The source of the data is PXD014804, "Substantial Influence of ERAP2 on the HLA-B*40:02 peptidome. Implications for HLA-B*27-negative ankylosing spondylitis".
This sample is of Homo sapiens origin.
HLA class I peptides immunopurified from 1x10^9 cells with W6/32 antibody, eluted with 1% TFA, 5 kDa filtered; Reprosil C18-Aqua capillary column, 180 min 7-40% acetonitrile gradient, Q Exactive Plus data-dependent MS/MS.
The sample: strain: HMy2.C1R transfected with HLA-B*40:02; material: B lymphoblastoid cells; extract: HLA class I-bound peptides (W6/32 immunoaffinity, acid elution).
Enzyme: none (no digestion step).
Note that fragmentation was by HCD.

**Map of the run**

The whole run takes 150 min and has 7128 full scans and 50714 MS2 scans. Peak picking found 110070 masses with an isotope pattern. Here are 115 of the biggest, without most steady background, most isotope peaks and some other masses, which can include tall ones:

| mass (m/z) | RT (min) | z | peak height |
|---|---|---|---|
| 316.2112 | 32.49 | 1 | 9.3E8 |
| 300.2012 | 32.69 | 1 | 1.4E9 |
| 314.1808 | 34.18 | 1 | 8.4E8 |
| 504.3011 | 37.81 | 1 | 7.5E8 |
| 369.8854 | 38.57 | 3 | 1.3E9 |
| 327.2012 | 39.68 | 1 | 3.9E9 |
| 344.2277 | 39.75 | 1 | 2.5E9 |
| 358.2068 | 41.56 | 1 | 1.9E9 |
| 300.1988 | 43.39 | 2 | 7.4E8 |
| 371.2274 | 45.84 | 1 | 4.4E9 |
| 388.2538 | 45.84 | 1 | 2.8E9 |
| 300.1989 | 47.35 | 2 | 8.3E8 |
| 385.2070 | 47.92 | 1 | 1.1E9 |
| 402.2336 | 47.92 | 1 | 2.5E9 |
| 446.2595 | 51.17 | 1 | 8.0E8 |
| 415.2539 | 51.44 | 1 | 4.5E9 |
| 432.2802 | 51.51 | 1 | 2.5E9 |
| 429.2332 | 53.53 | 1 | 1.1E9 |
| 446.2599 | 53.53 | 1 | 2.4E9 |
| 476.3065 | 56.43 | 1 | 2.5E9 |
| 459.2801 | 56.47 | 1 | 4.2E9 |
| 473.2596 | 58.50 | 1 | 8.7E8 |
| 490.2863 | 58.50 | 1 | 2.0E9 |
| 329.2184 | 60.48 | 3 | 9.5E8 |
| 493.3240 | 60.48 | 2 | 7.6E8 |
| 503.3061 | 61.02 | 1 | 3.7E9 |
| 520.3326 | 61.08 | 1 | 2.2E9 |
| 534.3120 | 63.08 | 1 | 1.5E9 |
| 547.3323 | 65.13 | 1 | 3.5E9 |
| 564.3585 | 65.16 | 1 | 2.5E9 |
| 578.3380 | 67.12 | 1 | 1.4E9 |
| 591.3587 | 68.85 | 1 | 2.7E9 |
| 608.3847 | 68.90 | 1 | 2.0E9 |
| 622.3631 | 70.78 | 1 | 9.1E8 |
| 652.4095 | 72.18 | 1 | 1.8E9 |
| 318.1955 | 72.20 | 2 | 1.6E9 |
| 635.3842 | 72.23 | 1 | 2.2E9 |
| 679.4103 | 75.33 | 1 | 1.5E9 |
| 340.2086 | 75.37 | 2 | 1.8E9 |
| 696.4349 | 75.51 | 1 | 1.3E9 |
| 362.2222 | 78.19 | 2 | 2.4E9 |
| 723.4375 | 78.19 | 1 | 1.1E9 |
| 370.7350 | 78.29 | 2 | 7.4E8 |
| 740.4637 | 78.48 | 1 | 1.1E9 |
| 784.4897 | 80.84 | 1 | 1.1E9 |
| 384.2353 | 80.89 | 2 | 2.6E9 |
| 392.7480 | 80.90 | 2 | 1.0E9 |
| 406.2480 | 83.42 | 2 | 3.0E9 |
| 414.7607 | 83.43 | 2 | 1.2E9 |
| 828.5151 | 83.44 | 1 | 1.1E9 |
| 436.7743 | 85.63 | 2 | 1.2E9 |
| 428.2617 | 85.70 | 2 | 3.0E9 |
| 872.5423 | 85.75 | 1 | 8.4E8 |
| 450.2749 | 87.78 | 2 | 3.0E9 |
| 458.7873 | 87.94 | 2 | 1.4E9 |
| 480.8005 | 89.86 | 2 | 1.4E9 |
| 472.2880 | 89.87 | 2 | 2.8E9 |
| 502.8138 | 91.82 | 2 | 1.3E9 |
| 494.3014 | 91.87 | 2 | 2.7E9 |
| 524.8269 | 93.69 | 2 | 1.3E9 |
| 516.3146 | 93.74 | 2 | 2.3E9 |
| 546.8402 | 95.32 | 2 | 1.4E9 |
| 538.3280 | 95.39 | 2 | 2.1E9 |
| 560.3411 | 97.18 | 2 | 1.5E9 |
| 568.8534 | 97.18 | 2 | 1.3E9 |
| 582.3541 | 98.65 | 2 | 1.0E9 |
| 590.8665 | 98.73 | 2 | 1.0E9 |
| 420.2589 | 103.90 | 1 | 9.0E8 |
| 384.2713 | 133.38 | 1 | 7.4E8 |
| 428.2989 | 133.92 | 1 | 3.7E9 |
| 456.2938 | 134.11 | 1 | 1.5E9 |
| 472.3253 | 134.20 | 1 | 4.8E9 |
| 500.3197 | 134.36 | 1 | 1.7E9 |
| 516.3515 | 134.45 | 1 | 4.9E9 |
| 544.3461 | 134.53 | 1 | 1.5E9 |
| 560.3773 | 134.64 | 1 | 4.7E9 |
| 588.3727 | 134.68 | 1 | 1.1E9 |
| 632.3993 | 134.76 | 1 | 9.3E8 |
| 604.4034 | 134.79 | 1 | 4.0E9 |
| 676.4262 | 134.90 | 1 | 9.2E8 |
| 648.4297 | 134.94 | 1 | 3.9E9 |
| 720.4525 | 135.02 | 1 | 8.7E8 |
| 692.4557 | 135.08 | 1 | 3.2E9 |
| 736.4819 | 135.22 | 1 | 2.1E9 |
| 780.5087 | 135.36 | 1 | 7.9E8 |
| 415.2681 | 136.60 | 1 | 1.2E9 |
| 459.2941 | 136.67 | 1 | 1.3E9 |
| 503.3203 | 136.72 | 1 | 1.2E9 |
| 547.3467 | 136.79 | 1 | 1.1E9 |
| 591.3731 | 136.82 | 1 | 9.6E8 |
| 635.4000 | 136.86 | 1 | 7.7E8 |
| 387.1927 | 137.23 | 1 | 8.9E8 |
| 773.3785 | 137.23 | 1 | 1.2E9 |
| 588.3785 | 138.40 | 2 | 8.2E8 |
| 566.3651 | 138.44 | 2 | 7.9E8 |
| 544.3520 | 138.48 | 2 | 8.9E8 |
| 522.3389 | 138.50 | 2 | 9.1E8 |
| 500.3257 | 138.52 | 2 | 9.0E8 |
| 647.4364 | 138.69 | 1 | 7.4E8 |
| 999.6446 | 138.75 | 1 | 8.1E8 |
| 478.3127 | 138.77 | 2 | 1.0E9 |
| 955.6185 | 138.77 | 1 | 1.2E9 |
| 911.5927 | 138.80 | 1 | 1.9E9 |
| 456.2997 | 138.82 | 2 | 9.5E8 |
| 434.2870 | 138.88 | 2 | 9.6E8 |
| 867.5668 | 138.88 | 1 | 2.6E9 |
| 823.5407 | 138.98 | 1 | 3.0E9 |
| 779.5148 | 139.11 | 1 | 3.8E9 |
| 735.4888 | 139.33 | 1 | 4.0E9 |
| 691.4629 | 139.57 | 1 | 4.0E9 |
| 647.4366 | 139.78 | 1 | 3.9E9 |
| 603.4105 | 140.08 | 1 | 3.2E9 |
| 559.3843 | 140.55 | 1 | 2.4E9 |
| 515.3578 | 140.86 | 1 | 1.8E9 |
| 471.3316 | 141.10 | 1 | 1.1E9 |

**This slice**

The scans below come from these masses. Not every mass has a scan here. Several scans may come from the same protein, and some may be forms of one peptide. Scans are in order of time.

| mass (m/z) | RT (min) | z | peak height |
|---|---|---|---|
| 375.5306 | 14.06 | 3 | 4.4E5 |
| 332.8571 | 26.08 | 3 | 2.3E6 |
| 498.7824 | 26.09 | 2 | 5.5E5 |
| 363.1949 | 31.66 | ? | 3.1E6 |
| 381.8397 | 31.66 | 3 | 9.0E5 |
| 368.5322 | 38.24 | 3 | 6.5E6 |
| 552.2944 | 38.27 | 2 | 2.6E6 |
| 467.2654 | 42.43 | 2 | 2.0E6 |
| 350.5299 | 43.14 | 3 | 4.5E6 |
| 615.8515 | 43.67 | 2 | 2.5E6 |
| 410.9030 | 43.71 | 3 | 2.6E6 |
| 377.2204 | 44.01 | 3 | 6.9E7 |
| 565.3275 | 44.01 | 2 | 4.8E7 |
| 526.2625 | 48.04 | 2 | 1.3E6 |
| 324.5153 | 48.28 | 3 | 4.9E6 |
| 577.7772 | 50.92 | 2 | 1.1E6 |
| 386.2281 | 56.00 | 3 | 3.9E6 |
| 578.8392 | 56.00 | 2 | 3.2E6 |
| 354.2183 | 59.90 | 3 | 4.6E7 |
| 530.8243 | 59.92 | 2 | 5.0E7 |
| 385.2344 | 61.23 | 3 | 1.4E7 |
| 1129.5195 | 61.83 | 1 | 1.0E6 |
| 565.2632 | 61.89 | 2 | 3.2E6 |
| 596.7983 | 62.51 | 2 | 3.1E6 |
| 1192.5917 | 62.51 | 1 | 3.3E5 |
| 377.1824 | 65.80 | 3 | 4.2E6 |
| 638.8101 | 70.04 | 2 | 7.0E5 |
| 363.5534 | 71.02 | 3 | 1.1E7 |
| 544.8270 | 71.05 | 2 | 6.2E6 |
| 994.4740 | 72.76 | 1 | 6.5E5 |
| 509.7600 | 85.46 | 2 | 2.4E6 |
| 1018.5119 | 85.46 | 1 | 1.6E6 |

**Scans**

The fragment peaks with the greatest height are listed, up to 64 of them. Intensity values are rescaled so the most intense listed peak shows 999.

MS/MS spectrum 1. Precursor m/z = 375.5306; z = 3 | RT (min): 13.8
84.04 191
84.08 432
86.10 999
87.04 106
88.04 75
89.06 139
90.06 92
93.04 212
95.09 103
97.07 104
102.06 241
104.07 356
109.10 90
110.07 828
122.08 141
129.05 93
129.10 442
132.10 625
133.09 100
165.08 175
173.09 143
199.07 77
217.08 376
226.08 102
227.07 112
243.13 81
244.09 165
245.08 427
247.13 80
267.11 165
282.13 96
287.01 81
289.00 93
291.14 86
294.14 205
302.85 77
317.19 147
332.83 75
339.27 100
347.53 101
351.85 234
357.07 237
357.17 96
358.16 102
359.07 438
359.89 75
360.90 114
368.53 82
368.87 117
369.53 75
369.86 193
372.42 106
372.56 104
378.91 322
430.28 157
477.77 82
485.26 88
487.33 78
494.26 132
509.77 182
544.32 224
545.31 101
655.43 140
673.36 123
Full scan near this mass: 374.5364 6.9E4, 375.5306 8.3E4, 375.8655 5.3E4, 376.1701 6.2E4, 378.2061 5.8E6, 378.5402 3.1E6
Likeliest peptide: HEGKENIRAA, probability 0.99
Peaks accounted for: {"Imm-L/I": 86.10, "Imm-H": 110.07, "Imm-K-17": 84.08, "Imm-E": 102.06, "y5": 544.32, "prec-17^3": 369.86, "Imm-E-18": 84.04, "b2": 267.11, "y4": 430.28, "y3": 317.19, "y9^2": 494.26, "y6": 673.36, "b5-18^2": 282.13, "y1": 90.06, "y9-18^2": 485.26, "b5^2": 291.14, "prec-18^3": 369.53}

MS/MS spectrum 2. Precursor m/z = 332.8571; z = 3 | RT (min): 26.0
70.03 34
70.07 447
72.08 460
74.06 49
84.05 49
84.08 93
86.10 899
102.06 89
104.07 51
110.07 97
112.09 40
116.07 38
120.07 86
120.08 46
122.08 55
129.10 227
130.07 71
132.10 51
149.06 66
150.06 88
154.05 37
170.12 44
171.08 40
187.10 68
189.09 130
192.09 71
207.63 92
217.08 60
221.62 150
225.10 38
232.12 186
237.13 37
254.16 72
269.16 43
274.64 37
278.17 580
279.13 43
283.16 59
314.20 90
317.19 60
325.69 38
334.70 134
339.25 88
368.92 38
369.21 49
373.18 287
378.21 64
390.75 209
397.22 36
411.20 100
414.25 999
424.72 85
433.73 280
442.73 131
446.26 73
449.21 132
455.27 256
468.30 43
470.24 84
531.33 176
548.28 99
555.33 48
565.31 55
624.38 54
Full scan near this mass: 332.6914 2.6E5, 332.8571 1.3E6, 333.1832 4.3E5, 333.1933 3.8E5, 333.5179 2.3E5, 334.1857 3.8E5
Likeliest peptide: SERPLPRAA, probability 0.99
Peaks accounted for: {"y4": 414.25, "Imm-L/I": 86.10, "Imm-P": 70.07, "b3": 373.18, "y8^2": 455.27, "y7^2": 390.75, "a2": 189.09, "y4^2": 207.63, "Imm-E": 102.06, "b4": 470.24, "y8-18^2": 446.26, "internal RP": 254.16, "b3^2": 187.10, "b2": 217.08, "y3": 317.19, "b5-18^2": 283.16, "b5-18": 565.31, "y6": 624.38, "Imm-E-18": 84.05, "Imm-R-17": 112.09, "y4-17": 397.22}

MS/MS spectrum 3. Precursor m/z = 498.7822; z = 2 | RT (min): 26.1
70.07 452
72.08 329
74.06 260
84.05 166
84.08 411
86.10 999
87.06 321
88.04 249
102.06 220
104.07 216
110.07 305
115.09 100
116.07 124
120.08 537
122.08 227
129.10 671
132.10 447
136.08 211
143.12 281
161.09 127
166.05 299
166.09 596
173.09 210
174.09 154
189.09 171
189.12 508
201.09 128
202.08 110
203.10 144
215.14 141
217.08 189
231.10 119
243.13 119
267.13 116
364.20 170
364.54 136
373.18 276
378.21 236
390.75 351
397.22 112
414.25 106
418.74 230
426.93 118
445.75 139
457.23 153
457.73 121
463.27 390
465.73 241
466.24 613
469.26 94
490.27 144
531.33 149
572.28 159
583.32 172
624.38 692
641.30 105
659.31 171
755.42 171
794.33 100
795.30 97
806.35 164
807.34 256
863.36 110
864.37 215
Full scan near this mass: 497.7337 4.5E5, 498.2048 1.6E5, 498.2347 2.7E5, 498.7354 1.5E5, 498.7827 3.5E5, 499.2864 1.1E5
Same neutral mass as scan 2, at another charge and at about the same time. Shared peaks include scan 2's b2, b3, y4, y6 and y7^2.
Likeliest peptide: SERPLPRAA, probability 0.95
Peaks accounted for: {"Imm-L/I": 86.10, "y6": 624.38, "Imm-P": 70.07, "y7^2": 390.75, "b3": 373.18, "b7^2": 418.74, "Imm-E": 102.06, "b2": 217.08, "b5": 583.32, "a2": 189.09, "Imm-E-18": 84.05, "prec-17^2": 490.27, "b8-17^2": 445.75, "y2": 161.09, "y4-17": 397.22, "y4": 414.25}

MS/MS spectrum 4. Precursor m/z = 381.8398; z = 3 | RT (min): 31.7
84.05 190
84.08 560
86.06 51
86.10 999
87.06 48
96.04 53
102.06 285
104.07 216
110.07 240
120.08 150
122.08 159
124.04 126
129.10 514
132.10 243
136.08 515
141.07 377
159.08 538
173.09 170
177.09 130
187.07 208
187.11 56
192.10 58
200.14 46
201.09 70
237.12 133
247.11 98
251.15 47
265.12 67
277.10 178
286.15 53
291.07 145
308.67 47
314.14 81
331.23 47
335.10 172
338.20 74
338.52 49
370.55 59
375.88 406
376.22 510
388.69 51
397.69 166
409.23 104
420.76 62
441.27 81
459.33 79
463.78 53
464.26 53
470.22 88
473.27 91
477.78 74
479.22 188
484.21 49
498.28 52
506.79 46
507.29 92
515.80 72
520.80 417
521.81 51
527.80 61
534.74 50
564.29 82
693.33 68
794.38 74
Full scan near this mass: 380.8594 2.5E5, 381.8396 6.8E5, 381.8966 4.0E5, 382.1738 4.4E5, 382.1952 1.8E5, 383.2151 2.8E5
Likeliest peptide: GEYTEHLHSA, probability 0.99
Peaks accounted for: {"Imm-L/I": 86.10, "a2": 159.08, "Imm-Y": 136.08, "Imm-E": 102.06, "Imm-H": 110.07, "b2": 187.07, "Imm-E-18": 84.05, "y8^2": 479.22, "y7^2": 397.69, "y2": 177.09, "y8-18^2": 470.22, "y5": 564.29, "y3": 314.14, "y7": 794.38, "y6": 693.33, "y7-18^2": 388.69, "y9-18^2": 534.74}

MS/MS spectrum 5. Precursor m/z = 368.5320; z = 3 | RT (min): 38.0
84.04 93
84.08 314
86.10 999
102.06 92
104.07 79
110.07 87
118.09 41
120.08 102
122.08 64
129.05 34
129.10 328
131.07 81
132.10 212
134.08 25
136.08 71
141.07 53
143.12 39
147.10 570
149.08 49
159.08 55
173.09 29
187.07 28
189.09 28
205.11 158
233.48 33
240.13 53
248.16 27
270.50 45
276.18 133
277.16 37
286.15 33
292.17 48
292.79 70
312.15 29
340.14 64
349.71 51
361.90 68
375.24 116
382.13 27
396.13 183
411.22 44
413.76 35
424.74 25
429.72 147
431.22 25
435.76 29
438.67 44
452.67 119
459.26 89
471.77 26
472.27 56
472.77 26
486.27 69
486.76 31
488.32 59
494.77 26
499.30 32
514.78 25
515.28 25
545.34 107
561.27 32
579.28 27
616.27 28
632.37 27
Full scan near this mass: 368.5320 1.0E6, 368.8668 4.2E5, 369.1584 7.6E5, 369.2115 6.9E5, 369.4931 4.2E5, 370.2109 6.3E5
Likeliest peptide: GERESGLRSL, probability 0.99
Peaks accounted for: {"Imm-L/I": 86.10, "y1": 132.10, "y3": 375.24, "y5": 545.34, "Imm-E-18": 84.04, "Imm-E": 102.06, "y8^2": 459.26, "y4": 488.32, "a2": 159.08, "b6": 616.27, "b2": 187.07, "y6": 632.37, "y9-18^2 13C": 515.28, "y9-18^2": 514.78}

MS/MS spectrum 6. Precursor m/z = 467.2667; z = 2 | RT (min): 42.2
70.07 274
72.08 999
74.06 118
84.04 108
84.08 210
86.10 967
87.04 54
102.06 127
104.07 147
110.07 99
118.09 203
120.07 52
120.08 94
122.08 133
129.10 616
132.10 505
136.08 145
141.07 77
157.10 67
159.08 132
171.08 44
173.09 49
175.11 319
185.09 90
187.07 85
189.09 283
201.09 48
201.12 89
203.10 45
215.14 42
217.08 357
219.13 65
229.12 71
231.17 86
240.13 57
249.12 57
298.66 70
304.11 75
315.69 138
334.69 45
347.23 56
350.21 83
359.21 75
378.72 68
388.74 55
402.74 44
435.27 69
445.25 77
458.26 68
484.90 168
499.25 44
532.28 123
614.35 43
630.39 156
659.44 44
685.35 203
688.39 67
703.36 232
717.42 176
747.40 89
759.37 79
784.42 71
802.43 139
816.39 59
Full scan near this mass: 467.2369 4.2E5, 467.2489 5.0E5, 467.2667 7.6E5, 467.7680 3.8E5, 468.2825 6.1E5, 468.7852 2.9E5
Likeliest peptide: KEVSTGTVL, probability 0.90
Peaks accounted for: {"Imm-V": 72.08, "Imm-L/I": 86.10, "y1": 132.10, "b7": 703.36, "Imm-K-17": 84.08, "b7-18": 685.35, "b8": 802.43, "Imm-E": 102.06, "Imm-T": 74.06, "Imm-E-18": 84.04, "y2": 231.17, "b8-18": 784.42, "prec-18^2": 458.26, "b2-18": 240.13}

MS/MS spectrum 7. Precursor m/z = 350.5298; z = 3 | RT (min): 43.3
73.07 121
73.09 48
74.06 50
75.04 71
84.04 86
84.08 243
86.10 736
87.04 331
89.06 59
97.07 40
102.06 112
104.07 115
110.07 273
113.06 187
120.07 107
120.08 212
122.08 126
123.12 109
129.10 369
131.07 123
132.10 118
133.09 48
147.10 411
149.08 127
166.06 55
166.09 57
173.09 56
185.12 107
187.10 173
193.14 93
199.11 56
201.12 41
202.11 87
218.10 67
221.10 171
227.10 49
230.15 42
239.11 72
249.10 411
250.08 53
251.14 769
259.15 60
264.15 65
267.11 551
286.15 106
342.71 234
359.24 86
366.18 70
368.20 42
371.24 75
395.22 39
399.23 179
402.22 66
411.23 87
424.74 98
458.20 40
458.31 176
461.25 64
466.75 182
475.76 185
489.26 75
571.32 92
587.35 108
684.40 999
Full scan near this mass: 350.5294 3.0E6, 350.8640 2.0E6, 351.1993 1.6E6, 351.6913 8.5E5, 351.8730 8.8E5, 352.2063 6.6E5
Likeliest peptide: VEHPEVARL, probability 0.99
Peaks accounted for: {"y6": 684.40, "Imm-L/I": 86.10, "Imm-H": 110.07, "y6^2": 342.71, "y8^2": 475.76, "y8-18^2": 466.75, "y4": 458.31, "y1": 132.10, "Imm-E": 102.06, "y5": 587.35, "y7^2": 411.23, "Imm-E-18": 84.04, "y3": 359.24, "b3": 366.18, "a2": 201.12}

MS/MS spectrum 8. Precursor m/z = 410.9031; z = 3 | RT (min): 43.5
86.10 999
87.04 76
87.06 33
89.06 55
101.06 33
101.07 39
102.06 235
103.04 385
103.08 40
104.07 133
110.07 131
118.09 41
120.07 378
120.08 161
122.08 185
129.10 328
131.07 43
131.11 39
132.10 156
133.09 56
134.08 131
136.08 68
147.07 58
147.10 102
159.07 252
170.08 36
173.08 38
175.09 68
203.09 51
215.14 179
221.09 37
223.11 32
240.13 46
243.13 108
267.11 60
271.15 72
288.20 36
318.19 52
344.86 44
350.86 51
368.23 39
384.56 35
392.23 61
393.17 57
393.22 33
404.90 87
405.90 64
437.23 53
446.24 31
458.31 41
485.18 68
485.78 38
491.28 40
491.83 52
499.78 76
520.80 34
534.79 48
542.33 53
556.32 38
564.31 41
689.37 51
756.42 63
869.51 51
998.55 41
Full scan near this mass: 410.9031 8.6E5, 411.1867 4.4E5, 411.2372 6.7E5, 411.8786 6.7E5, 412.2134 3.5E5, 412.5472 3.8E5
Likeliest peptide: LEKKIEQELT, probability 0.90
Peaks accounted for: {"Imm-L/I": 86.10, "y1": 120.07, "y1-18": 102.06, "a2": 215.14, "b2": 243.13, "prec-18^3": 404.90, "b8^2": 499.78, "b7": 869.51, "b8": 998.55, "Imm-Q": 101.07, "b9^2": 556.32, "y8-18^2": 485.78}

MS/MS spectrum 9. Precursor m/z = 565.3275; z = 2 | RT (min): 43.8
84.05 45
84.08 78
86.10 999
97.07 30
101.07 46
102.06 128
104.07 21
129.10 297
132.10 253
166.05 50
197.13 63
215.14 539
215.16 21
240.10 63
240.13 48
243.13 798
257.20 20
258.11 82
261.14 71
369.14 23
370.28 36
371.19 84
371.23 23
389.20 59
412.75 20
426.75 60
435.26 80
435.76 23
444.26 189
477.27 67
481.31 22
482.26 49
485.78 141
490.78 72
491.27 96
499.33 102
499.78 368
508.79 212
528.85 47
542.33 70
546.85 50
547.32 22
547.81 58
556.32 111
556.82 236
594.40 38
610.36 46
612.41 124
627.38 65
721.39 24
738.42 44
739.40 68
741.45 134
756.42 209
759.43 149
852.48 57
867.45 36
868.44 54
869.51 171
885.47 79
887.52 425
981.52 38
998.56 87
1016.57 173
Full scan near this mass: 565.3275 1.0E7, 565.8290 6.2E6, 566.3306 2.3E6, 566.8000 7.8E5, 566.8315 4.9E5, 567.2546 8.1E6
Relative to scan 8, the neutral mass is about 101.05 Da lighter. The peaks in common include that scan's b2, b7, b8 and b8^2.
Likeliest peptide: LEKKIEQEL, probability 0.99
Peaks accounted for: {"Imm-L/I": 86.10, "b2": 243.13, "a2": 215.14, "y7": 887.52, "b8^2": 499.78, "y1": 132.10, "prec-17^2": 556.82, "y8^2": 508.79, "y7^2": 444.26, "y8": 1016.57, "b7": 869.51, "y6": 759.43, "b6": 741.45, "Imm-E": 102.06, "b5": 612.41, "prec-18^2": 556.32, "b4": 499.33, "b8-17^2": 491.27, "b8": 998.56, "y3-18": 371.19, "internal EQ": 258.11, "b7^2": 435.26, "Imm-K-17": 84.08, "b8-18^2": 490.78, "y2": 261.14, "internal EQ-18": 240.10, "b7-17^2": 426.75, "y3": 389.20, "b7-17": 852.48, "Imm-Q": 101.07, "Imm-E-18": 84.05, "b5-18": 594.40, "b8-17": 981.52, "internal KKI": 370.28, "y7-17^2": 435.76, "b3": 371.23, "b4-18": 481.31, "internal KK": 257.20}

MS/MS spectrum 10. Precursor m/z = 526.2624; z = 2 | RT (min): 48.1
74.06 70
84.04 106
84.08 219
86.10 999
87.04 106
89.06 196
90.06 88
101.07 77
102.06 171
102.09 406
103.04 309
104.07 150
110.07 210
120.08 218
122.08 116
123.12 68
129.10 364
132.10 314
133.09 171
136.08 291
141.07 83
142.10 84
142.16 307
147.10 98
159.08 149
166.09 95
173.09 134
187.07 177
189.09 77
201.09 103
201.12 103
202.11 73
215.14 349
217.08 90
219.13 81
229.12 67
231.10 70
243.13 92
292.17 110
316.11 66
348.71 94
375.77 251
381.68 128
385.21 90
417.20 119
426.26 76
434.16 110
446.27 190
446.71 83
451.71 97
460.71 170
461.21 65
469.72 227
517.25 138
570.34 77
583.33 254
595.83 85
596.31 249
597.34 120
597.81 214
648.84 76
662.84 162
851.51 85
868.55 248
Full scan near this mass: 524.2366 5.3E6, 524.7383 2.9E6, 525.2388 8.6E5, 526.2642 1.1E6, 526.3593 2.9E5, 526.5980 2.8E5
Likeliest peptide: (-17.03)-QEDLHRASL, probability 0.99
Peaks accounted for: {"Imm-L/I": 86.10, "y1": 132.10, "y5": 583.33, "Imm-H": 110.07, "y4": 446.27, "Imm-E": 102.06, "b8^2": 460.71, "prec-18^2": 517.25, "b6^2": 381.68, "b7^2": 417.20, "y5^2": 292.17, "a1": 84.04, "y2-18": 201.12, "b8-18^2": 451.71, "y6^2": 348.71, "y2": 219.13, "Imm-Q": 101.07}

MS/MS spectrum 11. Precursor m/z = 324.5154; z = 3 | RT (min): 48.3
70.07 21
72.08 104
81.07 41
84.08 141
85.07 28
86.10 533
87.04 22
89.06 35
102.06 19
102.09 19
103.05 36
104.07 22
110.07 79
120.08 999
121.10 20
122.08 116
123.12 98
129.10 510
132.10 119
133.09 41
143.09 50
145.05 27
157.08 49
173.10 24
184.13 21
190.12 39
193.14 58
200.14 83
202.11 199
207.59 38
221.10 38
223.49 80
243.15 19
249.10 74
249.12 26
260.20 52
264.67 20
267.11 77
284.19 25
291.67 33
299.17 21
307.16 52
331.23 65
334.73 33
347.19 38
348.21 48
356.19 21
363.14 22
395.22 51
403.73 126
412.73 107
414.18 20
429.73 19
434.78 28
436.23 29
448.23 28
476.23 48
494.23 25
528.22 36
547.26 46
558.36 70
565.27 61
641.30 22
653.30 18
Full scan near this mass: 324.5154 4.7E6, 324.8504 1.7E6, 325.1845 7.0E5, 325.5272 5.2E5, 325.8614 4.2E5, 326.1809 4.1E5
Likeliest peptide: FEHGGLAKL, probability 0.99
Peaks accounted for: {"Imm-F": 120.08, "Imm-L/I": 86.10, "Imm-K-17": 84.08, "y8-18^2": 403.73, "y1": 132.10, "y8^2": 412.73, "internal AK": 200.14, "Imm-H": 110.07, "internal EH": 267.11, "internal EH-18": 249.10, "y6": 558.36, "y3": 331.23, "y2": 260.20, "y7^2": 348.21, "b3^2": 207.59, "b5": 528.22, "a2": 249.12, "b6": 641.30, "internal GGLA": 299.17, "b3": 414.18, "Imm-E": 102.06}

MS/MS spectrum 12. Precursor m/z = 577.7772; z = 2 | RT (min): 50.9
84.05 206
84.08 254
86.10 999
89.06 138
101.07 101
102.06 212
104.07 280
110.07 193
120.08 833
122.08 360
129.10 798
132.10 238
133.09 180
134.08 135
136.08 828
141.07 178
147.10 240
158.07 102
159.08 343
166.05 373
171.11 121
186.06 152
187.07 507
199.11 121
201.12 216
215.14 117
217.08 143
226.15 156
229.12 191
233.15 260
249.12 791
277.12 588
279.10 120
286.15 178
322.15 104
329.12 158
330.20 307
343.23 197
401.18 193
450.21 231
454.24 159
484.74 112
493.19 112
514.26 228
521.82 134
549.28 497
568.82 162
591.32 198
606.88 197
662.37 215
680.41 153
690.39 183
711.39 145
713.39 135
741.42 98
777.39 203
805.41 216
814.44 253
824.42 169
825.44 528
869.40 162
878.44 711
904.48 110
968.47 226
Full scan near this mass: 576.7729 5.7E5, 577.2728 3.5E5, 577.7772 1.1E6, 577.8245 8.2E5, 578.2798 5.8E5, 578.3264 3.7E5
Likeliest peptide: FETDIVQRM(+15.99), probability 0.99
Peaks accounted for: {"Imm-L/I": 86.10, "Imm-F": 120.08, "a2": 249.12, "y7": 878.44, "b2": 277.12, "y4": 549.28, "y1": 166.05, "y7-64": 814.44, "y3": 450.21, "y5": 662.37, "Imm-E": 102.06, "Imm-E-18": 84.05, "y6": 777.39, "y6-64": 713.39, "b4": 493.19, "y2": 322.15, "Imm-Q": 101.07}

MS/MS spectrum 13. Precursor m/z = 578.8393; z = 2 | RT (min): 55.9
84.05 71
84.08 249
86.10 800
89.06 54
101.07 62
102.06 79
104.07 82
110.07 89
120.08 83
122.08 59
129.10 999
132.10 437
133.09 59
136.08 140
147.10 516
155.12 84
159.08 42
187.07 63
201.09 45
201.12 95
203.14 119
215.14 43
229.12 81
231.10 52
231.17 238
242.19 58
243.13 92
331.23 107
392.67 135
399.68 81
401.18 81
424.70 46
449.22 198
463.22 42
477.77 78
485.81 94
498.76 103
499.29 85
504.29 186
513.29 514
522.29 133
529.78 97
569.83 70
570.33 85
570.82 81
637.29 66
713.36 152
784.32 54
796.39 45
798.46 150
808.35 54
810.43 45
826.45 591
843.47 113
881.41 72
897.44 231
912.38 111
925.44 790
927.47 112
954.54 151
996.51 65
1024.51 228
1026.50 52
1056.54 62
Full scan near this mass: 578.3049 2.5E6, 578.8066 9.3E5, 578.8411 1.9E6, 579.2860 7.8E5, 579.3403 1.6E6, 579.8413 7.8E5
Likeliest peptide: GELREQLKAL, probability 0.99
Peaks accounted for: {"Imm-L/I": 86.10, "b9^2": 513.29, "y1": 132.10, "Imm-K-17": 84.08, "b9-18^2": 504.29, "b6": 713.36, "b8": 954.54, "y2": 203.14, "y3": 331.23, "y8^2": 485.81, "internal EQLK": 499.29, "prec-17^2": 570.33, "Imm-E": 102.06, "b8^2": 477.77, "Imm-E-18": 84.05, "prec-18^2": 569.83, "b2": 187.07, "Imm-Q": 101.07, "a2": 159.08}

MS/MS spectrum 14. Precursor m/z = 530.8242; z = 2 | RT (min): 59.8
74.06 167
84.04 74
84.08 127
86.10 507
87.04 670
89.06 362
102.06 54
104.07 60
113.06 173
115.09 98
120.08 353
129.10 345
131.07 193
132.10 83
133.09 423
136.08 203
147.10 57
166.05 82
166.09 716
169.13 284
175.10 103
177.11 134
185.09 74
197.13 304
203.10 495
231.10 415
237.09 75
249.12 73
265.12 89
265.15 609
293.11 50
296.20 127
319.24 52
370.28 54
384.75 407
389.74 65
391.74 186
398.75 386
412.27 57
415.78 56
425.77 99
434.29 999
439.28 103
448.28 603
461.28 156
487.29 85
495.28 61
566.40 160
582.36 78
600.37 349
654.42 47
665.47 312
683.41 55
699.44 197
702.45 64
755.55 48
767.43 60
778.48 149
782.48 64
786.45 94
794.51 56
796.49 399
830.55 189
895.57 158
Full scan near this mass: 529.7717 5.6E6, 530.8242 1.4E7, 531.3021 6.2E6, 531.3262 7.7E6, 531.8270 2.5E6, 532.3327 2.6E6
Likeliest peptide: TEKKIPVVF, probability 0.99
Peaks accounted for: {"y1": 166.09, "y2": 265.15, "b8^2": 448.28, "Imm-L/I": 86.10, "a2": 203.10, "b2": 231.10, "b7": 796.49, "b7^2": 398.75, "Imm-F": 120.08, "b5": 600.37, "internal PV": 197.13, "internal PV-28": 169.13, "y7": 830.55, "a1": 74.06, "b8": 895.57, "y4": 461.28, "b7-18": 778.48, "internal PVV": 296.20, "Imm-K-17": 84.08, "b8-18^2": 439.28, "b4": 487.29, "b5-18": 582.36, "Imm-E-18": 84.04, "b7-18^2": 389.74, "y6": 702.45, "y7^2": 415.78, "Imm-E": 102.06, "internal KKI": 370.28}

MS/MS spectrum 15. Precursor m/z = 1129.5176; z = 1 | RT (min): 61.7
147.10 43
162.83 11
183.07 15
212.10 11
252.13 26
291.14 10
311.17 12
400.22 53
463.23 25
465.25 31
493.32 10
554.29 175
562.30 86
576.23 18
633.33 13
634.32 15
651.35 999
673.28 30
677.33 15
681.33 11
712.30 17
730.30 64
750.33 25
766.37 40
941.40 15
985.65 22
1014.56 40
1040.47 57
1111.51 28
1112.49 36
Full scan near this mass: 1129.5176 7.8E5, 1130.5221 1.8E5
Likeliest peptide: SEFDPPGPNVA, probability 0.99
Peaks accounted for: {"y7": 651.35, "y6": 554.29, "internal PPGPNV": 562.30, "b7": 730.30, "b10": 1040.47, "y4": 400.22, "y8": 766.37, "prec-17": 1112.49, "internal PGPNV": 465.25, "b6": 673.28, "prec-18": 1111.51, "internal PPG": 252.13, "internal PPGPN": 463.23, "b5": 576.23, "b7-18": 712.30, "y7-17": 634.32, "b9": 941.40, "internal PNV": 311.17, "internal PN": 212.10}

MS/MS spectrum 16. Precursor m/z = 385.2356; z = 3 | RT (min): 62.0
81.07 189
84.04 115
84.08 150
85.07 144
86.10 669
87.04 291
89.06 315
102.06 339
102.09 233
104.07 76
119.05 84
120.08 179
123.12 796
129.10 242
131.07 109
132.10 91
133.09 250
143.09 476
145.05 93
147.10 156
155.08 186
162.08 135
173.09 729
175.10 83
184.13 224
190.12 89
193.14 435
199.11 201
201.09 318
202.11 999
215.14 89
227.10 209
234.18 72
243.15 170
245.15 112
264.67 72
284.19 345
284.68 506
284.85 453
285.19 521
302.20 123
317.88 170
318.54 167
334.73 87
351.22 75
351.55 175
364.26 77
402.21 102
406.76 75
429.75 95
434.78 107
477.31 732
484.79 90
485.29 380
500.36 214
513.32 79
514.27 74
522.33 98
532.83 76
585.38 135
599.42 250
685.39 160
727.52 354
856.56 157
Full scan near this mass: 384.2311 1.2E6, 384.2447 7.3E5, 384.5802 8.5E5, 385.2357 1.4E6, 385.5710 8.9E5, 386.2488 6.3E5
Likeliest peptide: AEPEKVLRVL, probability 0.99
Peaks accounted for: {"y8^2": 477.31, "a2": 173.09, "Imm-L/I": 86.10, "y6": 727.52, "Imm-E": 102.06, "b2": 201.09, "y5": 599.42, "y4": 500.36, "y8^3": 318.54, "y7": 856.56, "Imm-K-17": 84.08, "Imm-E-18": 84.04, "y1": 132.10, "y6^2": 364.26, "y9-18^2": 532.83}

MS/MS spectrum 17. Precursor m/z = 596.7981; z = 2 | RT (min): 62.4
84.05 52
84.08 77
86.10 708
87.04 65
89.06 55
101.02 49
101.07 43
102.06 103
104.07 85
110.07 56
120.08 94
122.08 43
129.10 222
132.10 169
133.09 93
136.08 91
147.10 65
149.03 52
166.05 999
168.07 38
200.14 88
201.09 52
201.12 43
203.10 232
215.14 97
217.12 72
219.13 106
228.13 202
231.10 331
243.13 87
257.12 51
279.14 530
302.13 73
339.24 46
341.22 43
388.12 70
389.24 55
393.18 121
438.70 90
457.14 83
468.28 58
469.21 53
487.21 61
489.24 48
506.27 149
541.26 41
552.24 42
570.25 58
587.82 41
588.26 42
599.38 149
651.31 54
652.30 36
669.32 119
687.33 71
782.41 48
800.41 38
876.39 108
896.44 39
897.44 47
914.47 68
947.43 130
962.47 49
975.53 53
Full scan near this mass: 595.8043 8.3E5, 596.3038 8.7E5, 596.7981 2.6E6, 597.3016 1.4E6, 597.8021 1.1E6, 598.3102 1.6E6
Likeliest peptide: TEAGQTVINIM(+15.99), probability 0.99
Peaks accounted for: {"y1": 166.05, "Imm-L/I": 86.10, "y2": 279.14, "b2": 231.10, "a2": 203.10, "internal IN": 228.13, "y4": 506.27, "y3": 393.18, "b7-18": 669.32, "Imm-E": 102.06, "y2-64": 215.14, "internal IN-28": 200.14, "b3": 302.13, "b7": 687.33, "b9": 914.47, "b5": 487.21, "b6-18": 570.25, "b5-18": 469.21, "Imm-E-18": 84.05, "internal EA": 201.09, "internal AGQ": 257.12, "b8-18": 782.41, "y4-17": 489.24, "b9-17": 897.44, "internal TV": 201.12, "internal INI": 341.22, "Imm-Q": 101.07, "b6": 588.26, "b9-18": 896.44, "b8": 800.41}

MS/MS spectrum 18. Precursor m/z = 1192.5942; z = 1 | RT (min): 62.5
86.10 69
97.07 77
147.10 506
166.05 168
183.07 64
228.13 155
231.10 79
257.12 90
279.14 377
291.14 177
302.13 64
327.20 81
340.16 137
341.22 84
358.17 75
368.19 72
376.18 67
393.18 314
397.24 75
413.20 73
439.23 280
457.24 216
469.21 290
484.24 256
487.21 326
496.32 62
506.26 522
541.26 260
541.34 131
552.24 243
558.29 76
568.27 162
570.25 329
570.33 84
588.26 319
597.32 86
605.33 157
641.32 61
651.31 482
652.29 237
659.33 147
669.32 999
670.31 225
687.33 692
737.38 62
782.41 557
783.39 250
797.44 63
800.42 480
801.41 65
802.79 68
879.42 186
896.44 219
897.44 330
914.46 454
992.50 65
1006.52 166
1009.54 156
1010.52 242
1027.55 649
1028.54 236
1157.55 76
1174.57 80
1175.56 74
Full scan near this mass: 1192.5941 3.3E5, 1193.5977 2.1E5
The same neutral mass as scan 17, at another charge and at about the same time. Recurring here: scan 17's b6, b7, b8, b9, y1, y2, y3 and y4.
Likeliest peptide: TEAGQTVINIM(+15.99), probability 0.99
Peaks accounted for: {"b7-18": 669.32, "b7": 687.33, "b10": 1027.55, "b8-18": 782.41, "y4": 506.26, "b8": 800.42, "b9": 914.46, "y2": 279.14, "b9-17": 897.44, "b6-18": 570.25, "b5": 487.21, "b6": 588.26, "y3": 393.18, "b5-18": 469.21, "b8-17": 783.39, "b10-17": 1010.52, "b7-17": 670.31, "b9-18": 896.44, "y1": 166.05, "y5": 605.33, "b10-18": 1009.54, "internal IN": 228.13, "a7": 659.33, "y5-64": 541.34, "internal AGQ": 257.12, "internal INI": 341.22, "internal VIN": 327.20, "prec-18": 1174.57, "b2": 231.10, "internal AGQT": 358.17, "prec-17": 1175.56, "Imm-L/I": 86.10, "b3": 302.13}

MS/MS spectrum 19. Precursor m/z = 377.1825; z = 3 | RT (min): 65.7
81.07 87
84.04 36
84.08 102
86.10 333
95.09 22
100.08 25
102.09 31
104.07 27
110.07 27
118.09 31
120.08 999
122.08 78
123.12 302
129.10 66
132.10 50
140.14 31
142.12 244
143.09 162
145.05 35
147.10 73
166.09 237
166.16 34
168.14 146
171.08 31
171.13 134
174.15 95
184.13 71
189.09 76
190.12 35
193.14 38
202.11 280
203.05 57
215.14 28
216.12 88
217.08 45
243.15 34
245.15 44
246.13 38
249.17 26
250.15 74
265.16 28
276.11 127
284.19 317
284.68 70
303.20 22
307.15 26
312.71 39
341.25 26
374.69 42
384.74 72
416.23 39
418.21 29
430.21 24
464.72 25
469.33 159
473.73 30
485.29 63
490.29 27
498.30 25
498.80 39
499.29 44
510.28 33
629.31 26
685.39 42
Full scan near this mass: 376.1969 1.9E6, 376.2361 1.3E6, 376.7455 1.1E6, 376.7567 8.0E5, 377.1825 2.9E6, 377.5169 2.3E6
Likeliest peptide: SEKHFFTSF, probability 0.75
Peaks accounted for: {"Imm-F": 120.08, "y1": 166.09, "Imm-K-17": 84.08, "a2": 189.09, "b2": 217.08, "Imm-E-18": 84.04, "b8-18^2": 473.73, "Imm-H": 110.07, "b5": 629.31, "b7-18^2": 430.21}

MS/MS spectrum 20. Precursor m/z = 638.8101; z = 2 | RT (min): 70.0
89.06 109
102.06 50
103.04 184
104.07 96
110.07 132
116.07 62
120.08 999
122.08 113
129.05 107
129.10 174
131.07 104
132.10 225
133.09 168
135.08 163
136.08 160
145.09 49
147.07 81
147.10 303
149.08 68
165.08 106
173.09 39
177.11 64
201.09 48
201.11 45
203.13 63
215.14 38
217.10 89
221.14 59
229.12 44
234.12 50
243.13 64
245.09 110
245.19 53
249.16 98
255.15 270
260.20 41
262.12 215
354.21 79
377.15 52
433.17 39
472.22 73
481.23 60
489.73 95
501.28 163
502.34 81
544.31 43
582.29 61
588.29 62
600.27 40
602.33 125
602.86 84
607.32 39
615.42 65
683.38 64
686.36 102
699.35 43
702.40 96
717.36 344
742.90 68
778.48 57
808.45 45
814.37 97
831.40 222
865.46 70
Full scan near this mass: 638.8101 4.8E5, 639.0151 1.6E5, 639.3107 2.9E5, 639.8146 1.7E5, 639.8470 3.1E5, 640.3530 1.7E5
Likeliest peptide: no peptide assigned

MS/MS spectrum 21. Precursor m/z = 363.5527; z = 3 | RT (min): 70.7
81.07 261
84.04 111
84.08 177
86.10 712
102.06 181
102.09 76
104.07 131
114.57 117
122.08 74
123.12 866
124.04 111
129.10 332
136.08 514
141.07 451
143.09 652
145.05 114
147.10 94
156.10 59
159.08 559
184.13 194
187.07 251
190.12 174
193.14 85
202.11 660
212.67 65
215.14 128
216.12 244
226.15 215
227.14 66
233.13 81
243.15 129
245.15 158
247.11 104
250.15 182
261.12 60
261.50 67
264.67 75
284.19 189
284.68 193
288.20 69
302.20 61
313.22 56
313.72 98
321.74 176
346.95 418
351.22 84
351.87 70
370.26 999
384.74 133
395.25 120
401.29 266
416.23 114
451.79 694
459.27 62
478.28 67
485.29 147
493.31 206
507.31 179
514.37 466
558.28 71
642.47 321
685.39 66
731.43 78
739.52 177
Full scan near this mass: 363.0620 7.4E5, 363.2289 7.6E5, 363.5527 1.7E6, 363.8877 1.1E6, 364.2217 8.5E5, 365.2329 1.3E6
Likeliest peptide: GEYPKLLRL, probability 0.99
Peaks accounted for: {"y6^2": 370.26, "Imm-L/I": 86.10, "y7^2": 451.79, "a2": 159.08, "Imm-Y": 136.08, "y4": 514.37, "y5": 642.47, "y3": 401.29, "b2": 187.07, "Imm-E": 102.06, "y8-18^2": 507.31, "y6": 739.52, "Imm-K-17": 84.08, "y5^2": 321.74, "Imm-E-18": 84.04, "y2": 288.20, "y5-17^2": 313.22}

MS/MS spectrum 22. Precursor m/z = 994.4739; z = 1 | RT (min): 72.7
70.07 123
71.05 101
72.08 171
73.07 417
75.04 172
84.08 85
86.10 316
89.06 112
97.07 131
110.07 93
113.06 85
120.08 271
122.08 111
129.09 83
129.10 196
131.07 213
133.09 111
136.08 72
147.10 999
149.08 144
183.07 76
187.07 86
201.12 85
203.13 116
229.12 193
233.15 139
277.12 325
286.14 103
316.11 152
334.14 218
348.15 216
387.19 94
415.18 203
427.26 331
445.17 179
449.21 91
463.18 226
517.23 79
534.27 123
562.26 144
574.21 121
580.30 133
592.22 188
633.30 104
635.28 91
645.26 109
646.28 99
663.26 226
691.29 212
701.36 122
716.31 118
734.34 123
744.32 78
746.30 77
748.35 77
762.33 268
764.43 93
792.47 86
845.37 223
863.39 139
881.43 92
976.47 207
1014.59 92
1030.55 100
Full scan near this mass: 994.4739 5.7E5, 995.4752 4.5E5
Likeliest peptide: VEGEFEATL, probability 0.99
Peaks accounted for: {"Imm-L/I": 86.10, "Imm-F": 120.08, "b7": 762.33, "internal EGEF": 463.18, "b8-18": 845.37, "internal GEF": 334.14, "internal FEA": 348.15, "b6": 691.29, "prec-18": 976.47, "b4": 415.18, "b2": 229.12, "Imm-V": 72.08, "internal EGE": 316.11, "b5": 562.26, "b8": 863.39, "y2": 233.15, "y5": 580.30, "a7": 734.34, "b3": 286.14, "a4": 387.19, "a2": 201.12, "b7-18": 744.32, "y7-18": 748.35}

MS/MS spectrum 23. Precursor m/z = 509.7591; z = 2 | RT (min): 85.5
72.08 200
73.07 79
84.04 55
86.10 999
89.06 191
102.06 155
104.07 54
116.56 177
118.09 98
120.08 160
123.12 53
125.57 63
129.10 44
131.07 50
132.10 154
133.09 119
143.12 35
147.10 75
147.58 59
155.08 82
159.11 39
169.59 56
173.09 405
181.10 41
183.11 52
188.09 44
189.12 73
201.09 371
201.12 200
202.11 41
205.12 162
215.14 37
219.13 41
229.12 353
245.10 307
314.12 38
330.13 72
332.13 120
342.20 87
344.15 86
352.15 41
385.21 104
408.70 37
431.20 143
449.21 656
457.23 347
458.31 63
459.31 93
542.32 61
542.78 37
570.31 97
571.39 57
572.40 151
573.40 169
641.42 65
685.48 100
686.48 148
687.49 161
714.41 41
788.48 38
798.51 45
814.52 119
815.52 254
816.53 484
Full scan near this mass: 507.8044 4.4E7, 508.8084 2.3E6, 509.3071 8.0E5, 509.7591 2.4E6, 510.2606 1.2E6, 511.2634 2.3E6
Likeliest peptide: LDIDIPM(+15.99)SV, probability 0.85; alternatively LDLDIPM(+15.99)SV, probability 0.15
Peaks accounted for under the best match: {"Imm-L/I": 86.10, "y4": 449.21, "b2": 229.12, "b4": 457.23, "Imm-V": 72.08, "a2": 201.12, "y2": 205.12, "y4-18": 431.20, "internal PM(+15.99)S": 332.13, "y4-64": 385.21, "y1": 118.09, "b5": 570.31, "b3": 342.20, "internal DID": 344.15, "a5": 542.32, "y3": 352.15, "internal PM(+15.99)S-18": 314.12}

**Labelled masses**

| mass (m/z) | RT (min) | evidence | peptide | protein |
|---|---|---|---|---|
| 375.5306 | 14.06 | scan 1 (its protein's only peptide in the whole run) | HEGKENIRAA | LAP3 (rests on one peptide) |
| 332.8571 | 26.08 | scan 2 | SERPLPRAA | SREBF1 |
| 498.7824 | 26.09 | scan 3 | SERPLPRAA | SREBF1 |
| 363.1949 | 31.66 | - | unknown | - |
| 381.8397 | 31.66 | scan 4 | GEYTEHLHSA | TFCP2 (or a close relative) |
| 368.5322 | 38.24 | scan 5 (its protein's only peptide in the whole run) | GERESGLRSL | WDR41 (rests on one peptide) |
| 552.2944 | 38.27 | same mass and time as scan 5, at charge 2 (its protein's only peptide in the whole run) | GERESGLRSL | WDR41 (rests on one peptide) |
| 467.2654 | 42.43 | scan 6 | KEVSTGTVL | FILIP1 |
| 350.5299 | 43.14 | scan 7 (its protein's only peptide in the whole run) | VEHPEVARL | DDX17 (rests on one peptide) |
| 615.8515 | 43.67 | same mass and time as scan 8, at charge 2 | LEKKIEQELT | CHMP4B |
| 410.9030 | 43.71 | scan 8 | LEKKIEQELT | CHMP4B |
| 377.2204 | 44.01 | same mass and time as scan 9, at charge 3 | LEKKIEQEL | CHMP4B |
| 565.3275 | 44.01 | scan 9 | LEKKIEQEL | CHMP4B |
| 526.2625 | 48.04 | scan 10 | (-17.03)-QEDLHRASL | GTF2E1 |
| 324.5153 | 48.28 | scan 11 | FEHGGLAKL | BICD2 |
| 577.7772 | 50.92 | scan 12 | FETDIVQRM(+15.99) | AKAP9 |
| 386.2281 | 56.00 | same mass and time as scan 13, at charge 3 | GELREQLKAL | BICD2 |
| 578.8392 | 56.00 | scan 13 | GELREQLKAL | BICD2 |
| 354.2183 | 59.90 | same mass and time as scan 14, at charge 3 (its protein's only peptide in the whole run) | TEKKIPVVF | ESD (rests on one peptide) |
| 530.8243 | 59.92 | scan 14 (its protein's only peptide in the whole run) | TEKKIPVVF | ESD (rests on one peptide) |
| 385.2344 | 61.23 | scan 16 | AEPEKVLRVL | FILIP1 |
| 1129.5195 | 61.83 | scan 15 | SEFDPPGPNVA | EIF3G |
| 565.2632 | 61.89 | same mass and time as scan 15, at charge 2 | SEFDPPGPNVA | EIF3G |
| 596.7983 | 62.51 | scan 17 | TEAGQTVINIM(+15.99) | NUP188 |
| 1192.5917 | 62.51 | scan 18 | TEAGQTVINIM(+15.99) | NUP188 |
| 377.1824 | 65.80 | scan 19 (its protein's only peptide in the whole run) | SEKHFFTSF (uncertain) | GRAMD1A (or a close relative), if the peptide is right (rests on one peptide) |
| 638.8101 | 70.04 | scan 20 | unknown | - |
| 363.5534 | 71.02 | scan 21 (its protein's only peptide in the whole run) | GEYPKLLRL | COG5 (rests on one peptide) |
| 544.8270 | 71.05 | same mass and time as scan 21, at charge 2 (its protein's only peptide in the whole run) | GEYPKLLRL | COG5 (rests on one peptide) |
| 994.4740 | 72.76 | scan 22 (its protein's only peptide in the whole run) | VEGEFEATL | MED14 (rests on one peptide) |
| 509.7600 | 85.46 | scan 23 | LDIDIPM(+15.99)SV | TFCP2 (or a close relative) |
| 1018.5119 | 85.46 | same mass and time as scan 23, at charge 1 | LDIDIPM(+15.99)SV | TFCP2 (or a close relative) |

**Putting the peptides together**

- Scans 4 and 23: 2 peptides of Alpha-globin transcription factor CP2 (TFCP2, Q12800). These scans cover residues 150-158 and 222-231 of its 502 residues. Each could also come from a close relative.
- Scans 6 and 16: 2 peptides of Filamin-A-interacting protein 1 (FILIP1, Q7Z7B0). These scans cover residues 118-127 and 1101-1109 of its 1213 residues.
- Scans 8 and 9: 2 peptides of Charged multivesicular body protein 4b (CHMP4B, Q9H444). These scans cover residues 43-52 of its 224 residues.
- Scans 11 and 13: 2 peptides of Protein bicaudal D homolog 2 (BICD2, Q8TD16). These scans cover residues 303-311 and 447-456 of its 824 residues.